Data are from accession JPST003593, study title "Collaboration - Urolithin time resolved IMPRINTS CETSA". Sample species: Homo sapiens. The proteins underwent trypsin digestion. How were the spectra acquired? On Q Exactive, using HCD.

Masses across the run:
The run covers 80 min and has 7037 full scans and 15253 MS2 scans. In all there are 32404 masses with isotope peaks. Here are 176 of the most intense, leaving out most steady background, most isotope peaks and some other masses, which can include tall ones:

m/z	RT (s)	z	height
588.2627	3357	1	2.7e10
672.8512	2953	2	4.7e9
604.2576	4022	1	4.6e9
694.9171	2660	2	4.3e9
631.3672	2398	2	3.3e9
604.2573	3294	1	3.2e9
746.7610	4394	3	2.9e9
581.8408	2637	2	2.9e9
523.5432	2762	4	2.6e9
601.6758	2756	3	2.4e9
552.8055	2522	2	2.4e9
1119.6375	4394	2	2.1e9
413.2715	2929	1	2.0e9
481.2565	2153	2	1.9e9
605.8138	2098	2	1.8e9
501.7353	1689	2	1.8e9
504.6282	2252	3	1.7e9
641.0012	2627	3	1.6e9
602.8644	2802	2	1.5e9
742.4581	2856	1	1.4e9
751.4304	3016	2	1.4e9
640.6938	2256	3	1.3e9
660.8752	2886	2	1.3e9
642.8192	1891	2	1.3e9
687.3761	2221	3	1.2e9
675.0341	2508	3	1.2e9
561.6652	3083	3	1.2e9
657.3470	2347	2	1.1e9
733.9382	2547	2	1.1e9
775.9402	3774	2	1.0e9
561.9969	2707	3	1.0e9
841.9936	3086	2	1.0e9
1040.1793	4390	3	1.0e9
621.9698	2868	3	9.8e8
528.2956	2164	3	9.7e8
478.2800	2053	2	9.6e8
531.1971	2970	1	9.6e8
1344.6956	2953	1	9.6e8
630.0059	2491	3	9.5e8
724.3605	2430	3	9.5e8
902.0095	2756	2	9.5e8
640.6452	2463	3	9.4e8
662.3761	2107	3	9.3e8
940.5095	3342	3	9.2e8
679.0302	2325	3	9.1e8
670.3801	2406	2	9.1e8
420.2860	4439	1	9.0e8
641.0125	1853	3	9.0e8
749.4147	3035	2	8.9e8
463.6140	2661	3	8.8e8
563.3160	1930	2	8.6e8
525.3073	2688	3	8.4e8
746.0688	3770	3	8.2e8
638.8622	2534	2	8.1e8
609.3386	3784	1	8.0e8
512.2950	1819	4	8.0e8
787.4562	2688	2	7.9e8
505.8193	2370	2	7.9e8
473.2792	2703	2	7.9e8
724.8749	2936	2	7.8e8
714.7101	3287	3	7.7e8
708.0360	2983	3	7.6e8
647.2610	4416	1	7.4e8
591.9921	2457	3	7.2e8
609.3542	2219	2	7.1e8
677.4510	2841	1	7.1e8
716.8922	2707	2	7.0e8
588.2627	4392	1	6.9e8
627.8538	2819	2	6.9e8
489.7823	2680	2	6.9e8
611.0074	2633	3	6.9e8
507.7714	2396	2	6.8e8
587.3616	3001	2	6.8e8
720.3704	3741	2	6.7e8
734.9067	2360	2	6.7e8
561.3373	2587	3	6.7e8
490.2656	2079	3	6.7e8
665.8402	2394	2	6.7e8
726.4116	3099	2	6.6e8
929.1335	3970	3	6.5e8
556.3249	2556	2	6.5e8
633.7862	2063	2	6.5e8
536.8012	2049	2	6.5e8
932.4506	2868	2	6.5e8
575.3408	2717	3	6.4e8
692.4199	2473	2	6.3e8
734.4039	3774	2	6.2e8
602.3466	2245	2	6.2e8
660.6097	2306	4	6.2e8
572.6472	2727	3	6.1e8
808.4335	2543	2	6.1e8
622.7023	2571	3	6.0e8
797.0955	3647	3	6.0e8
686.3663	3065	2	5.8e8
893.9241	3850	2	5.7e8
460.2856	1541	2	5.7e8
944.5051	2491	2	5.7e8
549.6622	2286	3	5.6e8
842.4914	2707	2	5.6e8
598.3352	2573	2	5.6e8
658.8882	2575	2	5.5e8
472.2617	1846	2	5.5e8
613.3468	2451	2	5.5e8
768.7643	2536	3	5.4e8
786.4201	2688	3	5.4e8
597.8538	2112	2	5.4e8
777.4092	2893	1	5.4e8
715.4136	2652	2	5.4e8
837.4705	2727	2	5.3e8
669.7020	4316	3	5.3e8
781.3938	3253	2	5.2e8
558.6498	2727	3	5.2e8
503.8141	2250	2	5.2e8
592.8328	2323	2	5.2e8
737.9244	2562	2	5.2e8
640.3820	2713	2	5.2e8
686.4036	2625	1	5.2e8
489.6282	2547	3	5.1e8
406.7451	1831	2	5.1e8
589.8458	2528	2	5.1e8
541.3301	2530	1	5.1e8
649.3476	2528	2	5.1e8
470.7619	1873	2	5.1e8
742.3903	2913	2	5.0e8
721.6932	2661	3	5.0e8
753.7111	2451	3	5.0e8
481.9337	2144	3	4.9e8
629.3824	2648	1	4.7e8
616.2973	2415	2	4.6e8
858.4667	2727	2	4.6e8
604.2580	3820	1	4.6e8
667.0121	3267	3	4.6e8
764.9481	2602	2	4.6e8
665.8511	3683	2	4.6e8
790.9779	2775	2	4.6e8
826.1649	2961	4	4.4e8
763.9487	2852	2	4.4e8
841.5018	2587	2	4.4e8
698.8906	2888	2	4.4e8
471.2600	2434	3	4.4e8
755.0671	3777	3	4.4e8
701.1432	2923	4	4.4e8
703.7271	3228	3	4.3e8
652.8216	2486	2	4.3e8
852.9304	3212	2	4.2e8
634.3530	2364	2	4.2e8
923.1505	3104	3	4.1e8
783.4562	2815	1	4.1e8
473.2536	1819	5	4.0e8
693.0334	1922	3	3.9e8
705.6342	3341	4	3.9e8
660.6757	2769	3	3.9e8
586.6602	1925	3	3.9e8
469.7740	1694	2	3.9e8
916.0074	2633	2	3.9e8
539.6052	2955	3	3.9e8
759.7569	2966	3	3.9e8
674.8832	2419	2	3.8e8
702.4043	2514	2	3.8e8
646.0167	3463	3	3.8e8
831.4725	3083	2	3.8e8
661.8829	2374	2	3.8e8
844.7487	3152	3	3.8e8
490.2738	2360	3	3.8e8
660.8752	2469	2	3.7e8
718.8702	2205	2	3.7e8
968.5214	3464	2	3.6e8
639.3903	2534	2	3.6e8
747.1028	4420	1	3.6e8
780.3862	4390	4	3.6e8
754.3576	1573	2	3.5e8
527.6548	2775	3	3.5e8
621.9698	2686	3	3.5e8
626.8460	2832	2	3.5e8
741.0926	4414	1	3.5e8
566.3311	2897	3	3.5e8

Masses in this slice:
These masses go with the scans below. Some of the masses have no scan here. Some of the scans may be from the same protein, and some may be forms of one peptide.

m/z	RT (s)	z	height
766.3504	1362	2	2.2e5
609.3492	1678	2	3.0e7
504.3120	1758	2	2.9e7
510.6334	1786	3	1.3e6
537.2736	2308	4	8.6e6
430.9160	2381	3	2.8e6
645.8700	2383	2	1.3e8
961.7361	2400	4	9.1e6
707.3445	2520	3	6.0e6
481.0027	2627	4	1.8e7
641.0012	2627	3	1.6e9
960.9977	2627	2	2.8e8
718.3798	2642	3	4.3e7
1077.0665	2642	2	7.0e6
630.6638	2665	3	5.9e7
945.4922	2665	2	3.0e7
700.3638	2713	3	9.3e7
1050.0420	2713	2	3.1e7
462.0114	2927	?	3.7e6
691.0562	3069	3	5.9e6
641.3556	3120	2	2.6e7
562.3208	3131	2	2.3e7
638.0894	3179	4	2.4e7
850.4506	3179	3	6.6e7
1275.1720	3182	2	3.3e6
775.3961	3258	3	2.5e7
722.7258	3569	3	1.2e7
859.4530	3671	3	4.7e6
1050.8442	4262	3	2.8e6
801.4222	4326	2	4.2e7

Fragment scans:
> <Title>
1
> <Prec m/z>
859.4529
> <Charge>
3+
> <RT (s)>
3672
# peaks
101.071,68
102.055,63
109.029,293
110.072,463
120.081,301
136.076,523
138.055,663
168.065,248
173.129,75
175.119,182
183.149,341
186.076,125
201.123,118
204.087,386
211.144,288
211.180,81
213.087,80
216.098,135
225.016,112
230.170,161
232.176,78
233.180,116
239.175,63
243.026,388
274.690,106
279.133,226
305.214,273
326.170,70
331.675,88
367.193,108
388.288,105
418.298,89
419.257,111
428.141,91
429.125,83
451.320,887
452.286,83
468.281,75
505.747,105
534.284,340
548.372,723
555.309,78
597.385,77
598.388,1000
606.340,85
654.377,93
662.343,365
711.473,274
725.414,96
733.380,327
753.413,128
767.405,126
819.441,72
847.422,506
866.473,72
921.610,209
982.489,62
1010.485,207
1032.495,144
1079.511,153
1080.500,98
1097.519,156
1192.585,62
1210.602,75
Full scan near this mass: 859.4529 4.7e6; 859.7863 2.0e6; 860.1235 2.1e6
Leading candidate: [+304.2071]-NDQANYSLNTDDPLIFK[+304.2071]
Confidence: 99%
Peak identities:
  451.320 y1
  598.388 y2
  711.473 y3
  921.610 y5
  419.257 b1
  534.284 b2
  662.343 b3
  733.380 b4
  847.422 b5
  1010.485 b6
  1097.519 b7
  1210.602 b8
  1079.511 b7-H2O
  1080.500 b7-NH3
  1192.585 b8-H2O
  982.489 a6
  173.129 int SL-CO
  183.149 int PL-CO
  201.123 int SL
  211.144 int PL
  213.087 int DP
  216.098 int NT
  326.170 int DPL
  101.071 Imm-Q
  120.081 Imm-F
  136.076 Imm-Y
  305.214 intact tag

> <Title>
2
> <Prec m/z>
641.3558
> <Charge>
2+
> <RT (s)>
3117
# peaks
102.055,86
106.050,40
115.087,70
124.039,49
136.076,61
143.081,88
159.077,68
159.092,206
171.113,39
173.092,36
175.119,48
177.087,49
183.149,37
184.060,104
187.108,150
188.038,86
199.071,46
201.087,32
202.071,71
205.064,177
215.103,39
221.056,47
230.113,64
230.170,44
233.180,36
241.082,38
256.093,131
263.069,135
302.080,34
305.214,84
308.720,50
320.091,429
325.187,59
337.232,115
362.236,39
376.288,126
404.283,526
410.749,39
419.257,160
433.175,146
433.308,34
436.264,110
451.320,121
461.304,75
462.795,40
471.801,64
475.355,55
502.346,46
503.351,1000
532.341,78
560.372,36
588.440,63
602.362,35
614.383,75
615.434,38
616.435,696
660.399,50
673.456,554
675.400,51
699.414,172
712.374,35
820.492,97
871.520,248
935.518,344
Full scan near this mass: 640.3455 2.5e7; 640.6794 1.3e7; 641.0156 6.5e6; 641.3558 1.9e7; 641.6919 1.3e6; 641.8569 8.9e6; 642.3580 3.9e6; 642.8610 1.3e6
Leading candidate: [+304.2071]-VVIGM[+15.9949]DVAAS
Confidence: 99%
Peak identities:
  106.050 y1
  177.087 y2
  404.283 b1
  503.351 b2
  616.435 b3
  673.456 b4
  820.492 b5
  935.518 b6
  159.077 y2-H2O
  230.113 y3-H2O
  871.520 b6-CH4SO
  376.288 a1
  475.355 a2
  588.440 a3
  115.087 int AA-CO
  143.081 int AA
  171.113 int IG
  187.108 int DV-CO
  205.064 int GM[+15.9949]
  215.103 int DV
  263.069 int M[+15.9949]D
  320.091 int GM[+15.9949]D
  433.175 int IGM[+15.9949]D
  305.214 intact tag

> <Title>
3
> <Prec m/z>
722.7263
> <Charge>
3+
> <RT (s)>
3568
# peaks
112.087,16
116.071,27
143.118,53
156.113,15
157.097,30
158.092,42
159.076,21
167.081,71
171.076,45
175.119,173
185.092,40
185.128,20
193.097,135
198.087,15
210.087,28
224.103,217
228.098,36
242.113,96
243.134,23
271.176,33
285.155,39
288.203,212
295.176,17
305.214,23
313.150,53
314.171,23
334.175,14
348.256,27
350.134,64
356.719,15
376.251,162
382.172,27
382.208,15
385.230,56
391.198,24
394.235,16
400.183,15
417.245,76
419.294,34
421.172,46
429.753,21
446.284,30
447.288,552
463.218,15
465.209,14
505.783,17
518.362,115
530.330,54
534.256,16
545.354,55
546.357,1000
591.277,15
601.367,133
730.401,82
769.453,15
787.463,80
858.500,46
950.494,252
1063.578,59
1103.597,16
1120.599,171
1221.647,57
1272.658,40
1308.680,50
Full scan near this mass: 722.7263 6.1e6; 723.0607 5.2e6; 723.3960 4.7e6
Leading candidate: [+304.2071]-AAVPSGASTGIYE[+57.0215]ALELR
Confidence: 60%
Peak identities:
  175.119 y1
  288.203 y2
  417.245 y3
  530.330 y4
  601.367 y5
  950.494 y7
  1063.578 y8
  1120.599 y9
  1221.647 y10
  1308.680 y11
  376.251 b1
  447.288 b2
  546.357 b3
  787.463 b6
  858.500 b7
  1103.597 b10
  158.092 y1-NH3
  271.176 y2-NH3
  769.453 b6-H2O
  348.256 a1
  419.294 a2
  518.362 a3
  157.097 int PS-CO
  159.076 int AS
  167.081 int PS-H2O
  185.092 int PS
  185.128 int AL
  224.103 int PSG-H2O
  242.113 int PSG
  243.134 int LE
  313.150 int PSGA
  314.171 int ALE
  334.175 int GIY
  350.134 int YE[+57.0215]
  400.183 int PSGAS
  421.172 int YE[+57.0215]A
  463.218 int IYE[+57.0215]
  534.256 int IYE[+57.0215]A
  112.087 Imm-R-NH3
  305.214 intact tag

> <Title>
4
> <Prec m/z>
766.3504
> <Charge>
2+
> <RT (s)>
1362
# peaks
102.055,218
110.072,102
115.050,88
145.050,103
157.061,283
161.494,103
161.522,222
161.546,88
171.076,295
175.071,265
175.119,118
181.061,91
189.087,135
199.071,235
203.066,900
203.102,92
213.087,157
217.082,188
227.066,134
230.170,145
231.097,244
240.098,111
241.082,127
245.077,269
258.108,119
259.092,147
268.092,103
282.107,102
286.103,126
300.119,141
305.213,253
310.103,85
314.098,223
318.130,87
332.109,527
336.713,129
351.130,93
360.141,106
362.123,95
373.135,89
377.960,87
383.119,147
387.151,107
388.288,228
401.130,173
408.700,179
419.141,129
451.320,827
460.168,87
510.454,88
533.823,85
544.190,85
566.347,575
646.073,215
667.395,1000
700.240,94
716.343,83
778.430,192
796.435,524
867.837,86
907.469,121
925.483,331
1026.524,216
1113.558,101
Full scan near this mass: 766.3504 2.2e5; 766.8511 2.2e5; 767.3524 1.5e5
Leading candidate: SDESSTEETDK[+304.2071]
Confidence: 99%
Peak identities:
  451.320 y1
  566.347 y2
  667.395 y3
  796.435 y4
  925.483 y5
  1026.524 y6
  1113.558 y7
  203.066 b2
  332.109 b3
  419.141 b4
  778.430 y4-H2O
  907.469 y5-H2O
  314.098 b3-H2O
  401.130 b4-H2O
  175.071 a2
  171.076 int ST-H2O
  189.087 int ST
  199.071 int ES-H2O
  203.102 int TE-CO
  213.087 int TE-H2O
  217.082 int ES
  227.066 int DE-H2O
  231.097 int TE
  241.082 int EE-H2O
  245.077 int DE
  259.092 int EE
  300.119 int STE-H2O
  318.130 int STE
  360.141 int TEE
  102.055 Imm-E
  305.213 intact tag

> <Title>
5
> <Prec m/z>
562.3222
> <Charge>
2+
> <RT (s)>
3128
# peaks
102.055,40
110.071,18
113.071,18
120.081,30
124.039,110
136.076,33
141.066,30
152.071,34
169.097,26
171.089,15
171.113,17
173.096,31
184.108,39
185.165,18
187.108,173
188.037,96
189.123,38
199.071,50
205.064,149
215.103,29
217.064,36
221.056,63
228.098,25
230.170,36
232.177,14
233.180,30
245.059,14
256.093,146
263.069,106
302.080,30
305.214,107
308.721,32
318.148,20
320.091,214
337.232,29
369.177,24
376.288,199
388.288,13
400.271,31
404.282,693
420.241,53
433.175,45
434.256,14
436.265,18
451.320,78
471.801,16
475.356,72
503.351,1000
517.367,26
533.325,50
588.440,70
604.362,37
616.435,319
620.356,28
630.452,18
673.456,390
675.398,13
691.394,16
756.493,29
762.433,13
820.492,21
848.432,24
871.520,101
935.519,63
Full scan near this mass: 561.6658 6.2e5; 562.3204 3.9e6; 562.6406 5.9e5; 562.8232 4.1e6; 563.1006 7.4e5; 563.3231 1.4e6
Compared with scan 2, the neutral mass is about 158.07 Da lighter. The peaks in common include scan 2's b1, b2, b3, b4, b5 and b6.
Leading candidate: [+304.2071]-VVIGM[+15.9949]DVA
Confidence: 99%
Peak identities:
  189.123 y2
  404.282 b1
  503.351 b2
  616.435 b3
  673.456 b4
  820.492 b5
  935.519 b6
  171.113 y2-H2O
  433.175 y4-H2O
  756.493 b5-CH4SO
  871.520 b6-CH4SO
  376.288 a1
  475.356 a2
  588.440 a3
  187.108 int DV-CO
  205.064 int GM[+15.9949]
  215.103 int DV
  263.069 int M[+15.9949]D
  318.148 int IGM[+15.9949]
  320.091 int GM[+15.9949]D
  305.214 intact tag

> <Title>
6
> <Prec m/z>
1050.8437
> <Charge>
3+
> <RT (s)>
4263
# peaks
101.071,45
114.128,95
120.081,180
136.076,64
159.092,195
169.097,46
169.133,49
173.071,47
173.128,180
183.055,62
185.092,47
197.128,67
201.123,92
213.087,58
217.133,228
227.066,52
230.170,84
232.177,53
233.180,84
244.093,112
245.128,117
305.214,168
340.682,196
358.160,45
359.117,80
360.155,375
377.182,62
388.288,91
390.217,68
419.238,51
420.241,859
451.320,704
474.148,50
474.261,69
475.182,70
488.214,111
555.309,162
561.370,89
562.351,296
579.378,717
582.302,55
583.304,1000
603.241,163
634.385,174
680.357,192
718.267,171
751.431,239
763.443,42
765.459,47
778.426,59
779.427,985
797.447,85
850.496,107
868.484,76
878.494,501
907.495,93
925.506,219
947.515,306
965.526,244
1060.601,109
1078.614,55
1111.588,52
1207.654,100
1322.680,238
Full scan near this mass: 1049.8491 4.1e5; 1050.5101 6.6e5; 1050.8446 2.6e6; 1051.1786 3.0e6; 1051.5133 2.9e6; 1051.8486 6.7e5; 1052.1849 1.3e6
Leading candidate: [+304.2071]-DYPVVSIEDPFDQDDWGAW[+31.9898]QK[+304.2071]
Confidence: 90%
Peak identities:
  451.320 y1
  579.378 y2
  797.447 y3
  868.484 y4
  925.506 y5
  1111.588 y6
  420.241 b1
  583.304 b2
  680.357 b3
  779.427 b4
  878.494 b5
  965.526 b6
  1078.614 b7
  1207.654 b8
  1322.680 b9
  561.370 y2-H2O
  562.351 y2-NH3
  947.515 b6-H2O
  1060.601 b7-H2O
  555.309 a2
  751.431 a4
  850.496 a5
  169.133 int PV-CO
  173.128 int SI-CO
  185.092 int DP-CO
  197.128 int PV
  201.123 int SI
  213.087 int DP
  217.133 int PF-CO
  244.093 int DQ
  245.128 int PF
  358.160 int IED
  359.117 int DQD
  360.155 int DPF
  474.148 int DQDD
  475.182 int DPFD
  488.214 int PFDQ
  603.241 int PFDQD
  718.267 int PFDQDD
  101.071 Imm-Q
  120.081 Imm-F
  136.076 Imm-Y
  159.092 Imm-W
  305.214 intact tag

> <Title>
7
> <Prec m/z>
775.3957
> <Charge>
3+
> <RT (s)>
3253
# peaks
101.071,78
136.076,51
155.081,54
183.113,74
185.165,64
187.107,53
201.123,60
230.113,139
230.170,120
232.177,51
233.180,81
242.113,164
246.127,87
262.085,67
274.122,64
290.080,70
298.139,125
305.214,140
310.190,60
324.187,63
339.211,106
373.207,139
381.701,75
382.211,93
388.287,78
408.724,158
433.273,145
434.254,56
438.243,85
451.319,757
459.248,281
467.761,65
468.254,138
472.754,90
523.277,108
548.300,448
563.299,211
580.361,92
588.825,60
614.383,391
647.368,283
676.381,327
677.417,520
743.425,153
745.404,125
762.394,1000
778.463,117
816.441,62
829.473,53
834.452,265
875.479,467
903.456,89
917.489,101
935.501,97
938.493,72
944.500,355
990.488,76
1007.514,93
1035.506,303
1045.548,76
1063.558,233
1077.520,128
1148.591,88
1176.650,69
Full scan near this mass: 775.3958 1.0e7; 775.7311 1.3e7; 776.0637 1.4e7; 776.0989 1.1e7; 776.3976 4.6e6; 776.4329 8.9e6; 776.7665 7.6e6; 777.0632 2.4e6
Leading candidate: [+304.2071]-QDVDLC[+57.0215]LVSSC[+57.0215]EYK[+304.2071]
Confidence: 99%
Peak identities:
  451.319 y1
  614.383 y2
  743.425 y3
  903.456 y4
  990.488 y5
  1077.520 y6
  433.273 b1
  548.300 b2
  647.368 b3
  762.394 b4
  875.479 b5
  1035.506 b6
  1148.591 b7
  1007.514 a6
  187.107 int VS
  246.127 int LC[+57.0215]-CO
  262.085 int C[+57.0215]E-CO
  274.122 int LC[+57.0215]
  290.080 int C[+57.0215]E
  101.071 Imm-Q
  136.076 Imm-Y
  305.214 intact tag

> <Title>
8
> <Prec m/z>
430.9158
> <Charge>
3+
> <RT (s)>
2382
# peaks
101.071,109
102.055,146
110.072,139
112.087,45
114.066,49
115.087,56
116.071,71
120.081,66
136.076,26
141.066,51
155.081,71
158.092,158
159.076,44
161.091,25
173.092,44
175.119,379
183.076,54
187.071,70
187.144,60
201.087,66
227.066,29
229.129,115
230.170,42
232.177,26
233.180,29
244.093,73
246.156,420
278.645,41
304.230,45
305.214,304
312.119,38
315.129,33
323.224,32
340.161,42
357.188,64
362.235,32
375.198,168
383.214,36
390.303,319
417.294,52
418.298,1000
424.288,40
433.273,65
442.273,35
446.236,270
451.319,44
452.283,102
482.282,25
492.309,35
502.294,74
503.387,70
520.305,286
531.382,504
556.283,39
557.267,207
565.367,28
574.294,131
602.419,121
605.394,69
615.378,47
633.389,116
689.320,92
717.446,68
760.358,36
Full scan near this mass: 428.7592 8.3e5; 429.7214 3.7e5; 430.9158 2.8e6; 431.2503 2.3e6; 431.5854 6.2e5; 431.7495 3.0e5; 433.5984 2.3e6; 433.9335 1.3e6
Leading candidate: [+304.2071]-LLADQAEAR
Confidence: 99%
Peak identities:
  175.119 y1
  246.156 y2
  375.198 y3
  446.236 y4
  574.294 y5
  689.320 y6
  760.358 y7
  418.298 b1
  531.382 b2
  602.419 b3
  717.446 b4
  158.092 y1-NH3
  229.129 y2-NH3
  357.188 y3-H2O
  556.283 y5-H2O
  557.267 y5-NH3
  278.645 y5-H2O++
  390.303 a1
  503.387 a2
  159.076 int AD-CO
  173.092 int AE-CO
  183.076 int AE-H2O
  187.071 int AD
  201.087 int AE
  244.093 int DQ
  315.129 int ADQ
  101.071 Imm-Q
  102.055 Imm-E
  112.087 Imm-R-NH3
  305.214 intact tag

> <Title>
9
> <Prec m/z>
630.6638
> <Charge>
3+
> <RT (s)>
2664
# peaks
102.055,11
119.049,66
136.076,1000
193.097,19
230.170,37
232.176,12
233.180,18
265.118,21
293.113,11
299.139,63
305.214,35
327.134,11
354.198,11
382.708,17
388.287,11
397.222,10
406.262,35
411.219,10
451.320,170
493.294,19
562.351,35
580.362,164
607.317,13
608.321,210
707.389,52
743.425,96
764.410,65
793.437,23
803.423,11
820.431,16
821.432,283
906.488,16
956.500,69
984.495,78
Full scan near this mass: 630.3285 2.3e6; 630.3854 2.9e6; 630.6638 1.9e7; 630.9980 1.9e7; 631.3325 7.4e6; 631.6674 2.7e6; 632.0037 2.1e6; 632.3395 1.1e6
Leading candidate: [+304.2071]-TSDVGGYYYEK[+304.2071]
Confidence: 99%
Peak identities:
  451.320 y1
  580.362 y2
  743.425 y3
  906.488 y4
  406.262 b1
  493.294 b2
  608.321 b3
  707.389 b4
  764.410 b5
  821.432 b6
  984.495 b7
  562.351 y2-H2O
  803.423 b6-H2O
  793.437 a6
  956.500 a7
  265.118 int YE-CO
  293.113 int YE
  299.139 int YY-CO
  327.134 int YY
  102.055 Imm-E
  136.076 Imm-Y
  305.214 intact tag

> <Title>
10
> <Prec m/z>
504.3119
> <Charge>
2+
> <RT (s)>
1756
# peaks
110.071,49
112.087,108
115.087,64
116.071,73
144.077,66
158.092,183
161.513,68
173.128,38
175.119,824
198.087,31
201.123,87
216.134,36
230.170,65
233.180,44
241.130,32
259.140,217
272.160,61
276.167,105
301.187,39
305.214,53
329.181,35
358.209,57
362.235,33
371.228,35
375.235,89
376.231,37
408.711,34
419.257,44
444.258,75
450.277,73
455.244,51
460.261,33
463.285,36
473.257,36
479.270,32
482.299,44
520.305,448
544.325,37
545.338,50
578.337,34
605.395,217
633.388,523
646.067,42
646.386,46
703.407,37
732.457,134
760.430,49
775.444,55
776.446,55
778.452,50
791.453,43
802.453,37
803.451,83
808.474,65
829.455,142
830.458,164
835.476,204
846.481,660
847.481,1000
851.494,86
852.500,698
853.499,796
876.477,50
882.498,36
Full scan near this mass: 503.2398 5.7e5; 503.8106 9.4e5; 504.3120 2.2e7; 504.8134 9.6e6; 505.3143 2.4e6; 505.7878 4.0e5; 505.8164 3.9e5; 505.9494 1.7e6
Leading candidate: [+304.2071]-GTGIVTR
Confidence: 99%
Peak identities:
  175.119 y1
  276.167 y2
  375.235 y3
  545.338 y5
  646.386 y6
  362.235 b1
  463.285 b2
  520.305 b3
  633.388 b4
  732.457 b5
  158.092 y1-NH3
  259.140 y2-NH3
  358.209 y3-NH3
  605.395 a4
  272.160 int TGI
  371.228 int TGIV
  112.087 Imm-R-NH3
  305.214 intact tag

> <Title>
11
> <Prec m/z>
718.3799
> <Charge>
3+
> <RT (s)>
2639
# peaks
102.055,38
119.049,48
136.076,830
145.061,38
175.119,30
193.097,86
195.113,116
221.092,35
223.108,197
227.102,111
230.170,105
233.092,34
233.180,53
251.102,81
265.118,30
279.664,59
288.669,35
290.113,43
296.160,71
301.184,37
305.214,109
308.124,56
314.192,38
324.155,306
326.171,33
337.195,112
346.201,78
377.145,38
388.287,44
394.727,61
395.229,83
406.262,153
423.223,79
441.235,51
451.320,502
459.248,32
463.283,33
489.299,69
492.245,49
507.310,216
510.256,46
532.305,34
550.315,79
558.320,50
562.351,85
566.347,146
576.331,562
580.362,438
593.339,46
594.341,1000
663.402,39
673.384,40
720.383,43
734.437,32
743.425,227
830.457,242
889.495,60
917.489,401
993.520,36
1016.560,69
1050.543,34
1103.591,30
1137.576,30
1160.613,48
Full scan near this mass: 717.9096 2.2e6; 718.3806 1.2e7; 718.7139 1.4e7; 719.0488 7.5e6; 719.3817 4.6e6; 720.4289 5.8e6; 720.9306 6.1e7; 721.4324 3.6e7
Leading candidate: [+304.2071]-TTSPPEVSGYSYEK[+304.2071]
Confidence: 99%
Peak identities:
  451.320 y1
  580.362 y2
  743.425 y3
  830.457 y4
  993.520 y5
  1050.543 y6
  1137.576 y7
  406.262 b1
  507.310 b2
  594.341 b3
  917.489 b6
  1016.560 b7
  1103.591 b8
  1160.613 b9
  562.351 y2-H2O
  489.299 b2-H2O
  576.331 b3-H2O
  673.384 b4-H2O
  566.347 a3
  889.495 a6
  145.061 int SG
  193.097 int GY-CO
  195.113 int PP
  221.092 int GY
  223.108 int YS-CO
  227.102 int PE
  233.092 int YS-H2O
  251.102 int YS
  290.113 int SGY-H2O
  308.124 int SGY
  324.155 int PPE
  326.171 int PEV
  423.223 int PPEV
  510.256 int PPEVS
  102.055 Imm-E
  136.076 Imm-Y
  305.214 intact tag

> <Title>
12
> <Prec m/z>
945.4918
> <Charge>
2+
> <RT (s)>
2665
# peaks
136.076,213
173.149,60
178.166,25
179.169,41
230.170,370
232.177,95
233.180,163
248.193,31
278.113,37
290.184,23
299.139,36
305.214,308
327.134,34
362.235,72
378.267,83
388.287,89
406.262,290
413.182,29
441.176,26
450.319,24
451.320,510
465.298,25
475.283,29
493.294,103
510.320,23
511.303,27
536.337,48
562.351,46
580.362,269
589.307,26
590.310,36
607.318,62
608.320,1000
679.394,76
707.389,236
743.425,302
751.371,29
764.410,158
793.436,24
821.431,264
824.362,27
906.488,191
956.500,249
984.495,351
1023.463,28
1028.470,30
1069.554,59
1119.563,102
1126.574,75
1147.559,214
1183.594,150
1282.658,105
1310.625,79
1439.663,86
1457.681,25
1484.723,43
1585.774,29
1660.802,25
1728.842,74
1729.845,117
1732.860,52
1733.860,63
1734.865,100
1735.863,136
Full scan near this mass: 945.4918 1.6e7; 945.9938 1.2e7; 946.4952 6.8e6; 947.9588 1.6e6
The same neutral mass as scan 9, in a different charge state and at about the same time. The peaks in common include that scan's b4, b5, b6, b7, y1, y2, y3 and y4.
Leading candidate: [+304.2071]-TSDVGGYYYEK[+304.2071]
Confidence: 99%
Peak identities:
  451.320 y1
  580.362 y2
  743.425 y3
  906.488 y4
  1069.554 y5
  1126.574 y6
  1183.594 y7
  1282.658 y8
  1484.723 y10
  406.262 b1
  493.294 b2
  608.320 b3
  707.389 b4
  764.410 b5
  821.431 b6
  984.495 b7
  1147.559 b8
  1310.625 b9
  1439.663 b10
  562.351 y2-H2O
  475.283 b2-H2O
  590.310 b3-H2O
  378.267 a1
  465.298 a2
  679.394 a4
  793.436 a6
  956.500 a7
  1119.563 a8
  278.113 int GGY
  299.139 int YY-CO
  327.134 int YY
  441.176 int GGYY
  136.076 Imm-Y
  305.214 intact tag

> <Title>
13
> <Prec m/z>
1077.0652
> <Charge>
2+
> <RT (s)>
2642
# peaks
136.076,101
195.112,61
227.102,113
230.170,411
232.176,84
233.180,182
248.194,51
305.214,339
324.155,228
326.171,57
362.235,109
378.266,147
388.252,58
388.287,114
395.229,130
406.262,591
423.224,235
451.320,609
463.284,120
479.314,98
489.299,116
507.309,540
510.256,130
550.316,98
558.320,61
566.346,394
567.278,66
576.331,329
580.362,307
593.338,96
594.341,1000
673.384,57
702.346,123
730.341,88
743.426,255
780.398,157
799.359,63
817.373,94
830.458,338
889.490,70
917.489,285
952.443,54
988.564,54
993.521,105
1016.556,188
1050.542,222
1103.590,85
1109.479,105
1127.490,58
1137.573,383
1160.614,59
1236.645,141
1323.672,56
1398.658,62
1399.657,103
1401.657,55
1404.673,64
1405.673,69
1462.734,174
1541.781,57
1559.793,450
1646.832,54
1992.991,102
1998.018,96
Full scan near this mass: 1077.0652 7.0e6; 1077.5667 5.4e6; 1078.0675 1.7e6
The same neutral mass as scan 11, at another charge and at about the same time. Shared peaks include scan 11's b9, y1, y2, y3, y4, y5, y6 and y7.
Leading candidate: [+304.2071]-TTSPPEVSGYSYEK[+304.2071]
Confidence: 99%
Peak identities:
  451.320 y1
  580.362 y2
  743.426 y3
  830.458 y4
  993.521 y5
  1050.542 y6
  1137.573 y7
  1236.645 y8
  1462.734 y10
  1559.793 y11
  780.398 y11++
  1646.832 y12
  406.262 b1
  507.309 b2
  594.341 b3
  917.489 b6
  1016.556 b7
  1103.590 b8
  1160.614 b9
  1323.672 b10
  1541.781 y11-H2O
  489.299 b2-H2O
  576.331 b3-H2O
  673.384 b4-H2O
  378.266 a1
  479.314 a2
  566.346 a3
  889.490 a6
  988.564 a7
  195.112 int PP
  227.102 int PE
  324.155 int PPE
  326.171 int PEV
  423.224 int PPEV
  510.256 int PPEVS
  567.278 int PPEVSG
  136.076 Imm-Y
  305.214 intact tag

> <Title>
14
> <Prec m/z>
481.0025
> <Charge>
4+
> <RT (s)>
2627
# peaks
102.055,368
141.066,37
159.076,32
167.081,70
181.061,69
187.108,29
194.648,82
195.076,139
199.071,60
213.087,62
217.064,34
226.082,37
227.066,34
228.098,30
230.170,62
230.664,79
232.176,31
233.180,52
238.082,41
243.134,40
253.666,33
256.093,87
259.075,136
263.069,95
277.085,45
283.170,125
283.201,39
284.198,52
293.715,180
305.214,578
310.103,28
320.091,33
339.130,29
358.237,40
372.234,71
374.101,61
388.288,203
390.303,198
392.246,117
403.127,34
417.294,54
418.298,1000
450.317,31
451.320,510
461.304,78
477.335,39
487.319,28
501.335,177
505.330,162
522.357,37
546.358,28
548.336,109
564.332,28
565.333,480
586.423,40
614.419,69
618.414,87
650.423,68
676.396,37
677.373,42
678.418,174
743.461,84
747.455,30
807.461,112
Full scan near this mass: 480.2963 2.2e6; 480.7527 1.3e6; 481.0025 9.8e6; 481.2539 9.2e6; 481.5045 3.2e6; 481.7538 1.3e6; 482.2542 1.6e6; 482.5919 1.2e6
Leading candidate: [+304.2071]-LM[+15.9949]IEM[+15.9949]DGTENK[+304.2071]
Confidence: 99%
Peak identities:
  451.320 y1
  418.298 b1
  565.333 b2
  678.418 b3
  807.461 b4
  548.336 y2-NH3
  676.396 y3-H2O
  677.373 y3-NH3
  501.335 b2-CH4SO
  614.419 b3-CH4SO
  743.461 b4-CH4SO
  390.303 a1
  650.423 a3
  320.091 int M[+15.9949]DG
  102.055 Imm-E
  305.214 intact tag

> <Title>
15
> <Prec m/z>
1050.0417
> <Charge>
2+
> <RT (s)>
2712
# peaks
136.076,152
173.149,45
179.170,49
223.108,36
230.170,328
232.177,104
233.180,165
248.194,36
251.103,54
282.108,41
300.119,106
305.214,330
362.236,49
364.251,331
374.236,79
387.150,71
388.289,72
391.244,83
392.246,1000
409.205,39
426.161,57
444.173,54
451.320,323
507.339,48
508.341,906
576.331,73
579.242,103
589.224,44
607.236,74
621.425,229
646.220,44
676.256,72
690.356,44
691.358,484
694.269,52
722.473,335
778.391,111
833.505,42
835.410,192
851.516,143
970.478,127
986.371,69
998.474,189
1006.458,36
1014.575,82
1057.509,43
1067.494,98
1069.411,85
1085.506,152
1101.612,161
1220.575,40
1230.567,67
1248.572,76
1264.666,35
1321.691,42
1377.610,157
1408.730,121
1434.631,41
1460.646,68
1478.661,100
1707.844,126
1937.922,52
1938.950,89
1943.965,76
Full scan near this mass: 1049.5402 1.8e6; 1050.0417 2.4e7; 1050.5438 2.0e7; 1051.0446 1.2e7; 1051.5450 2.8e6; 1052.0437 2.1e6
Leading candidate: [+304.2071]-SPSDSGYSYETIGK[+304.2071]
Confidence: 99%
Peak identities:
  451.320 y1
  508.341 y2
  621.425 y3
  722.473 y4
  851.516 y5
  1014.575 y6
  1101.612 y7
  1264.666 y8
  1321.691 y9
  1408.730 y10
  1707.844 y13
  392.246 b1
  576.331 b3
  691.358 b4
  778.391 b5
  835.410 b6
  998.474 b7
  1085.506 b8
  1248.572 b9
  1377.610 b10
  1478.661 b11
  833.505 y5-H2O
  1067.494 b8-H2O
  1230.567 b9-H2O
  1460.646 b11-H2O
  364.251 a1
  970.478 a7
  1057.509 a8
  1220.575 a9
  223.108 int YS-CO
  251.103 int YS
  282.108 int PSD-H2O
  300.119 int PSD
  387.150 int PSDS
  444.173 int PSDSG
  607.236 int PSDSGY
  136.076 Imm-Y
  305.214 intact tag

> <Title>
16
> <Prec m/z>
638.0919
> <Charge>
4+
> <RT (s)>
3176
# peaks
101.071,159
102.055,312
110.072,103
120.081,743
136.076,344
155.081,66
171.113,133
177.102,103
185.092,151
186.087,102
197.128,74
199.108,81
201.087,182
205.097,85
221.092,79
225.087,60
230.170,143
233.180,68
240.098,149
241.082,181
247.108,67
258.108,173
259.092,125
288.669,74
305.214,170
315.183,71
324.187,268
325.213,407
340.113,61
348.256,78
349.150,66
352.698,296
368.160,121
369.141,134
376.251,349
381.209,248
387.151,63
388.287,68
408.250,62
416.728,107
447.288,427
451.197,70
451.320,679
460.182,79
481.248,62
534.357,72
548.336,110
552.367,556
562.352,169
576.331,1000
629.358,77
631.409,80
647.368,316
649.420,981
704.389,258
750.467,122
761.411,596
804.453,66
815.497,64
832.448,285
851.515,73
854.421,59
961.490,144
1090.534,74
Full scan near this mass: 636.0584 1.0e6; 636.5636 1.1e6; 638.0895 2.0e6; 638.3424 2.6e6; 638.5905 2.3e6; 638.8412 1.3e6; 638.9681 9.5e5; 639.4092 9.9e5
Leading candidate: [+304.2071]-AAEAGGAEEQYGFLTTPTK[+304.2071]
Confidence: 99%
Peak identities:
  451.320 y1
  552.367 y2
  649.420 y3
  325.213 y3++
  750.467 y4
  851.515 y5
  376.251 b1
  447.288 b2
  576.331 b3
  647.368 b4
  704.389 b5
  761.411 b6
  832.448 b7
  961.490 b8
  1090.534 b9
  534.357 y2-H2O
  631.409 y3-H2O
  629.358 b4-H2O
  348.256 a1
  548.336 a3
  804.453 a7
  171.113 int TP-CO
  177.102 int GF-CO
  186.087 int AGG
  199.108 int TP
  201.087 int AE
  205.097 int GF
  221.092 int YG
  240.098 int EQ-H2O
  241.082 int EE-H2O
  258.108 int EQ
  259.092 int EE
  349.150 int QYG
  368.160 int YGF
  369.141 int EEQ-H2O
  387.151 int EEQ
  481.248 int YGFL
  101.071 Imm-Q
  102.055 Imm-E
  120.081 Imm-F
  136.076 Imm-Y
  305.214 intact tag

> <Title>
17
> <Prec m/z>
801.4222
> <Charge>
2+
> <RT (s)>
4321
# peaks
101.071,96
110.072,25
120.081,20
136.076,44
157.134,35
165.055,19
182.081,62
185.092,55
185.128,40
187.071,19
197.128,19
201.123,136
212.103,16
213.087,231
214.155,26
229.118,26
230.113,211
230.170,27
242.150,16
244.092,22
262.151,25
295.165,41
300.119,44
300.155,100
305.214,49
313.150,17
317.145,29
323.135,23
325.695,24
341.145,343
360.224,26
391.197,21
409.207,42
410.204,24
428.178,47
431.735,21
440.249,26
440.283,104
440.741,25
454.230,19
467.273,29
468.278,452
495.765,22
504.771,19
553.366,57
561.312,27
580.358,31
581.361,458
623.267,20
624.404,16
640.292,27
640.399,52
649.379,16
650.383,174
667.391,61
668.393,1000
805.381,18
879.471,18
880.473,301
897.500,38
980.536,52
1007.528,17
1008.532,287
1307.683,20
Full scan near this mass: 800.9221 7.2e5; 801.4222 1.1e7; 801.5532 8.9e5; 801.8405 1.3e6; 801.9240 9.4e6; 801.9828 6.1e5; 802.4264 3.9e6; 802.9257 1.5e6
Leading candidate: [+304.2071]-YISPDQLADLY
Confidence: 99%
Peak identities:
  182.081 y1
  295.165 y2
  468.278 b1
  581.361 b2
  668.393 b3
  880.473 b5
  1008.532 b6
  1307.683 b9
  650.383 b3-H2O
  440.283 a1
  553.366 a2
  640.399 a3
  980.536 a6
  157.134 int LA-CO
  185.092 int SP
  185.128 int LA
  187.071 int AD
  201.123 int IS
  213.087 int PD
  214.155 int QL-CO
  229.118 int DL
  242.150 int QL
  244.092 int DQ
  300.119 int SPD
  300.155 int LAD
  341.145 int PDQ
  428.178 int SPDQ
  454.230 int PDQL
  640.292 int PDQLAD
  101.071 Imm-Q
  136.076 Imm-Y
  305.214 intact tag

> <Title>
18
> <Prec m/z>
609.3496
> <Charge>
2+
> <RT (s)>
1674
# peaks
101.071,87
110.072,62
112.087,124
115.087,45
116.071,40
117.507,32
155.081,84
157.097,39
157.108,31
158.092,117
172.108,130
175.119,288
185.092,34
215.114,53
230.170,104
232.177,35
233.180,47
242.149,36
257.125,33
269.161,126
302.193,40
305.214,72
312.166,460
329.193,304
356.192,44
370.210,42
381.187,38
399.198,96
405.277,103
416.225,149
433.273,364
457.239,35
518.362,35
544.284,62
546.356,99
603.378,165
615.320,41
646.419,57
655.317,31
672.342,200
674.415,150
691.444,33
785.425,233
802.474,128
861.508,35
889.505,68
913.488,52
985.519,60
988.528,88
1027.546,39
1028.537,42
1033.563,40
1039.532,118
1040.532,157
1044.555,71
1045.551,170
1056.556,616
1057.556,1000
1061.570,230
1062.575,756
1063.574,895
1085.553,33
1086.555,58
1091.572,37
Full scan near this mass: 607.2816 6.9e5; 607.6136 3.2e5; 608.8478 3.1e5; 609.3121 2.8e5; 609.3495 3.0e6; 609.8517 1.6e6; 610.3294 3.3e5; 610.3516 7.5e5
Leading candidate: [+304.2071]-QLGAQSPGR
Confidence: 99%
Peak identities:
  175.119 y1
  329.193 y3
  416.225 y4
  544.284 y5
  615.320 y6
  672.342 y7
  785.425 y8
  433.273 b1
  546.356 b2
  603.378 b3
  674.415 b4
  802.474 b5
  889.505 b6
  157.108 y1-H2O
  158.092 y1-NH3
  215.114 y2-NH3
  312.166 y3-NH3
  399.198 y4-NH3
  655.317 y7-NH3
  405.277 a1
  518.362 a2
  646.419 a4
  861.508 a6
  242.149 int LGA
  257.125 int GAQ
  370.210 int LGAQ
  101.071 Imm-Q
  112.087 Imm-R-NH3
  305.214 intact tag

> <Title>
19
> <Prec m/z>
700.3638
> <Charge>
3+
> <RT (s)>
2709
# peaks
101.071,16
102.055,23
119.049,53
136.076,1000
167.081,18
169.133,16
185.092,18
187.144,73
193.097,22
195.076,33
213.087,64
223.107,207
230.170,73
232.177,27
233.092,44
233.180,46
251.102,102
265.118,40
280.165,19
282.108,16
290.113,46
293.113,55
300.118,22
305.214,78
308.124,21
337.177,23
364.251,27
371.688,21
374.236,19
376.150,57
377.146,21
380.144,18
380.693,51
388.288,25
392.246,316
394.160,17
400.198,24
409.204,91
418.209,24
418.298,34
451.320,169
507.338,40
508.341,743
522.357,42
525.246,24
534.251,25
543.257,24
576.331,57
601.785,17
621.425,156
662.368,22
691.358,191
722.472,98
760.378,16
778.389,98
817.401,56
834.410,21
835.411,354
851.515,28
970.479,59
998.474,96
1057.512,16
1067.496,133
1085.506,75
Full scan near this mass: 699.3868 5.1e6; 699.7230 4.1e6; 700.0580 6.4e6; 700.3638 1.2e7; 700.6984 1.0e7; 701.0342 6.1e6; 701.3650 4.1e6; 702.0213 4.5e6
The same neutral mass as scan 15, in a different charge state and at about the same time. The peaks in common include scan 15's b6, b7, b8, y1, y2, y3, y4 and y5.
Leading candidate: [+304.2071]-SPSDSGYSYETIGK[+304.2071]
Confidence: 99%
Peak identities:
  451.320 y1
  508.341 y2
  621.425 y3
  722.472 y4
  851.515 y5
  392.246 b1
  576.331 b3
  691.358 b4
  778.389 b5
  835.411 b6
  998.474 b7
  1085.506 b8
  760.378 b5-H2O
  817.401 b6-H2O
  1067.496 b8-H2O
  364.251 a1
  970.479 a7
  1057.512 a8
  167.081 int PS-H2O
  185.092 int PS
  223.107 int YS-CO
  233.092 int YS-H2O
  251.102 int YS
  265.118 int YE-CO
  282.108 int PSD-H2O
  290.113 int SGY-H2O
  293.113 int YE
  300.118 int PSD
  308.124 int SGY
  376.150 int YET-H2O
  380.144 int SYE
  394.160 int YET
  102.055 Imm-E
  136.076 Imm-Y
  305.214 intact tag

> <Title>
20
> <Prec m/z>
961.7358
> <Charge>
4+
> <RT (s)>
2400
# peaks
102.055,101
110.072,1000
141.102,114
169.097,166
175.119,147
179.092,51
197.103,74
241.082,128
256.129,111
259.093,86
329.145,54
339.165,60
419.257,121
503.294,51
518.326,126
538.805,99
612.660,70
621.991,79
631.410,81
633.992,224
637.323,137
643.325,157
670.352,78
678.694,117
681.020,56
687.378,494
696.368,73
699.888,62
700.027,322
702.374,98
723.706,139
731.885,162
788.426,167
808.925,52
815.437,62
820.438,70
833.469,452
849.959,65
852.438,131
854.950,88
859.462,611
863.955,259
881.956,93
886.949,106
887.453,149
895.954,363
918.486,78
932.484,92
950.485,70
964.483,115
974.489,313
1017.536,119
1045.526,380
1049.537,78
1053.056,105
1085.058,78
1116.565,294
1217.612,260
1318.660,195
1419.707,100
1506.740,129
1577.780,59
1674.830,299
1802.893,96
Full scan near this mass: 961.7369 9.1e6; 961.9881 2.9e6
Leading candidate: [+304.2071]-NVLSDSRPAM[+15.9949]APGSSHLGAPASTTTAADATPSGSLAR isolated at M+1
Confidence: 99%
Peak identities:
  175.119 y1
  503.294 y5
  687.378 y7
  788.426 y8
  859.462 y9
  974.489 y10
  1045.526 y11
  1116.565 y12
  1217.612 y13
  1318.660 y14
  1419.707 y15
  1506.740 y16
  1577.780 y17
  1674.830 y18
  1802.893 y20
  419.257 b1
  518.326 b2
  631.410 b3
  833.469 b5
  538.805 b7++
  696.368 b10++
  731.885 b11++
  808.925 b13++
  852.438 b14++
  895.954 b15++
  964.483 b16++
  643.325 b16+++
  681.020 b17+++
  1049.537 b18++
  700.027 b18+++
  1085.058 b19++
  723.706 b19+++
  670.352 y7-NH3
  886.949 b15-H2O++
  141.102 int PA-CO
  169.097 int PA
  256.129 int PAS
  329.145 int PGSS
  110.072 Imm-H
  887.453 b15-H2O++ iso1

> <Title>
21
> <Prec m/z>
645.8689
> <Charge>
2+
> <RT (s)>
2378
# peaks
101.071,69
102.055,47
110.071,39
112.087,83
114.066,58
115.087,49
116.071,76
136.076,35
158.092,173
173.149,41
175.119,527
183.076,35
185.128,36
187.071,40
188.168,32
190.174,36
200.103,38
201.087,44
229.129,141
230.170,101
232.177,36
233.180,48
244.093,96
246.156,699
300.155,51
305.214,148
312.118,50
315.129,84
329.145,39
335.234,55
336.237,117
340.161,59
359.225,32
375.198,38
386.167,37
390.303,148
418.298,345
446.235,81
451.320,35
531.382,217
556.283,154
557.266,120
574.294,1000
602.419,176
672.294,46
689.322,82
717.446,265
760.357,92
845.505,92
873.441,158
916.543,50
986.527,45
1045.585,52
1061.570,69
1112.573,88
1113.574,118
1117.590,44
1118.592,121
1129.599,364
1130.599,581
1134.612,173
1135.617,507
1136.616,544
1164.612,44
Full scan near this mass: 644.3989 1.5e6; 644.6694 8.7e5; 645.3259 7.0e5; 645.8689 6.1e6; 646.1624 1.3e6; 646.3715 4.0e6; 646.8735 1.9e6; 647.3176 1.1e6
Same neutral mass as scan 8, in a different charge state and at about the same time. The peaks in common include scan 8's b4, y1, y2, y3, y4, y5, y6 and y7.
Leading candidate: [+304.2071]-LLADQAEAR
Confidence: 99%
Peak identities:
  175.119 y1
  246.156 y2
  375.198 y3
  446.235 y4
  574.294 y5
  689.322 y6
  760.357 y7
  873.441 y8
  418.298 b1
  531.382 b2
  602.419 b3
  717.446 b4
  845.505 b5
  916.543 b6
  1045.585 b7
  158.092 y1-NH3
  229.129 y2-NH3
  556.283 y5-H2O
  557.266 y5-NH3
  672.294 y6-NH3
  390.303 a1
  183.076 int AE-H2O
  185.128 int LA
  187.071 int AD
  200.103 int QA
  201.087 int AE
  244.093 int DQ
  300.155 int LAD
  315.129 int ADQ
  329.145 int QAE
  386.167 int ADQA
  101.071 Imm-Q
  102.055 Imm-E
  112.087 Imm-R-NH3
  305.214 intact tag

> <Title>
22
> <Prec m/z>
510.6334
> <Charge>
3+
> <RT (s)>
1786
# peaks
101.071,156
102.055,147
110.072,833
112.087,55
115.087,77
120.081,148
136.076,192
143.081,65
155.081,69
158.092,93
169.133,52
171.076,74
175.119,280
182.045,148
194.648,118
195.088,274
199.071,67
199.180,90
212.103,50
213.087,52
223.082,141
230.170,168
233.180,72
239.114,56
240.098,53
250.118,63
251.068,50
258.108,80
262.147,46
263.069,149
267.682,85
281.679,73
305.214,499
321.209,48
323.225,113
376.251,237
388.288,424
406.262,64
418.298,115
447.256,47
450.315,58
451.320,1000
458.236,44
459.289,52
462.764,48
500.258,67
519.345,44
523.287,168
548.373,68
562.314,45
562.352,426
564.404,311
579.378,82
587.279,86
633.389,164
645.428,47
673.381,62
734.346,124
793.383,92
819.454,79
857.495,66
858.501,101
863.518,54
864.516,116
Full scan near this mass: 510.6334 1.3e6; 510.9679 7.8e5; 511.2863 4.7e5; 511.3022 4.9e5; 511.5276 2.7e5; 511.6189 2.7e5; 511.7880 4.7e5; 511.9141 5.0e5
Leading candidate: K[+304.2071]EAADM[+15.9949]LK[+304.2071]
Confidence: 65%
Peak identities:
  451.320 y1
  564.404 y2
  562.352 b2
  281.679 b2++
  633.389 b3
  819.454 b5
  258.108 int AAD
  102.055 Imm-E
  305.214 intact tag

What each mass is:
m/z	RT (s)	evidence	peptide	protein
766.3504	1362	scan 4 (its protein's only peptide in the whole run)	SDESSTEETDK[+304.2071]	THOC2 (rests on one peptide)
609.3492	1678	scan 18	[+304.2071]-QLGAQSPGR	MAP1B (or a close relative)
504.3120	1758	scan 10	[+304.2071]-GTGIVTR	DNM1L
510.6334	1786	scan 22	K[+304.2071]EAADM[+15.9949]LK[+304.2071] (uncertain)	DNM1L, if the peptide is right
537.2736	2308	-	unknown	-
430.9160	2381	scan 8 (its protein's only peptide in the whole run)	[+304.2071]-LLADQAEAR	RPL19 (rests on one peptide)
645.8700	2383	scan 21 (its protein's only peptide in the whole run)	[+304.2071]-LLADQAEAR	RPL19 (rests on one peptide)
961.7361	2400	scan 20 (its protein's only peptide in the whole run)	[+304.2071]-NVLSDSRPAM[+15.9949]APGSSHLGAPASTTTAADATPSGSLAR isolated at M+1	CORO1B (rests on one peptide)
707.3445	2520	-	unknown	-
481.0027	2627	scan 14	[+304.2071]-LM[+15.9949]IEM[+15.9949]DGTENK[+304.2071]	ENO1
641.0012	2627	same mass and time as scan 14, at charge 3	[+304.2071]-LM[+15.9949]IEM[+15.9949]DGTENK[+304.2071]	ENO1
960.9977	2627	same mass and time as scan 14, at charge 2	[+304.2071]-LM[+15.9949]IEM[+15.9949]DGTENK[+304.2071]	ENO1
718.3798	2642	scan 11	[+304.2071]-TTSPPEVSGYSYEK[+304.2071]	MAP1B
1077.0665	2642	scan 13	[+304.2071]-TTSPPEVSGYSYEK[+304.2071]	MAP1B
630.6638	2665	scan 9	[+304.2071]-TSDVGGYYYEK[+304.2071]	MAP1B
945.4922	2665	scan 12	[+304.2071]-TSDVGGYYYEK[+304.2071]	MAP1B
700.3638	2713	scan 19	[+304.2071]-SPSDSGYSYETIGK[+304.2071]	MAP1B
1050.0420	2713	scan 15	[+304.2071]-SPSDSGYSYETIGK[+304.2071]	MAP1B
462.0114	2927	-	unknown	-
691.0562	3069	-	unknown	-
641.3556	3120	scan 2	[+304.2071]-VVIGM[+15.9949]DVAAS	ENO1 (or a close relative)
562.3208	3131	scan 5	[+304.2071]-VVIGM[+15.9949]DVA	ENO1 (or a close relative)
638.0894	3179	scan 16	[+304.2071]-AAEAGGAEEQYGFLTTPTK[+304.2071]	MAP1B
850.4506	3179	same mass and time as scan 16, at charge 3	[+304.2071]-AAEAGGAEEQYGFLTTPTK[+304.2071]	MAP1B
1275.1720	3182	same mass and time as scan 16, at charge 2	[+304.2071]-AAEAGGAEEQYGFLTTPTK[+304.2071]	MAP1B
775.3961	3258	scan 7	[+304.2071]-QDVDLC[+57.0215]LVSSC[+57.0215]EYK[+304.2071]	MAP1B
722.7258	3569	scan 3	[+304.2071]-AAVPSGASTGIYE[+57.0215]ALELR (uncertain)	ENO1 (or a close relative), if the peptide is right
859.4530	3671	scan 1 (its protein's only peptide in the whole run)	[+304.2071]-NDQANYSLNTDDPLIFK[+304.2071]	ADA (rests on one peptide)
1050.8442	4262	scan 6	[+304.2071]-DYPVVSIEDPFDQDDWGAW[+31.9898]QK[+304.2071]	ENO1
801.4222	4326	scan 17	[+304.2071]-YISPDQLADLY	ENO1

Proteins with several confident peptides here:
- Scans 2, 5, 6, 14 and 17: 5 peptides of Alpha-enolase (ENO1, P06733). These scans cover residues 93-103, 240-249, 270-280 and 286-306 of its 434 residues. 2 of the peptides could also come from a close relative. Scan 3 may belong here too.
- Scans 7, 9, 11, 12, 13, 15, 16, 18 and 19: 6 peptides of Microtubule-associated protein 1B (MAP1B, P46821). These scans cover residues 1052-1079, 1898-1908, 1915-1928, 1963-1976 and 2078-2091 of its 2468 residues. 1 of the peptides could also come from a close relative.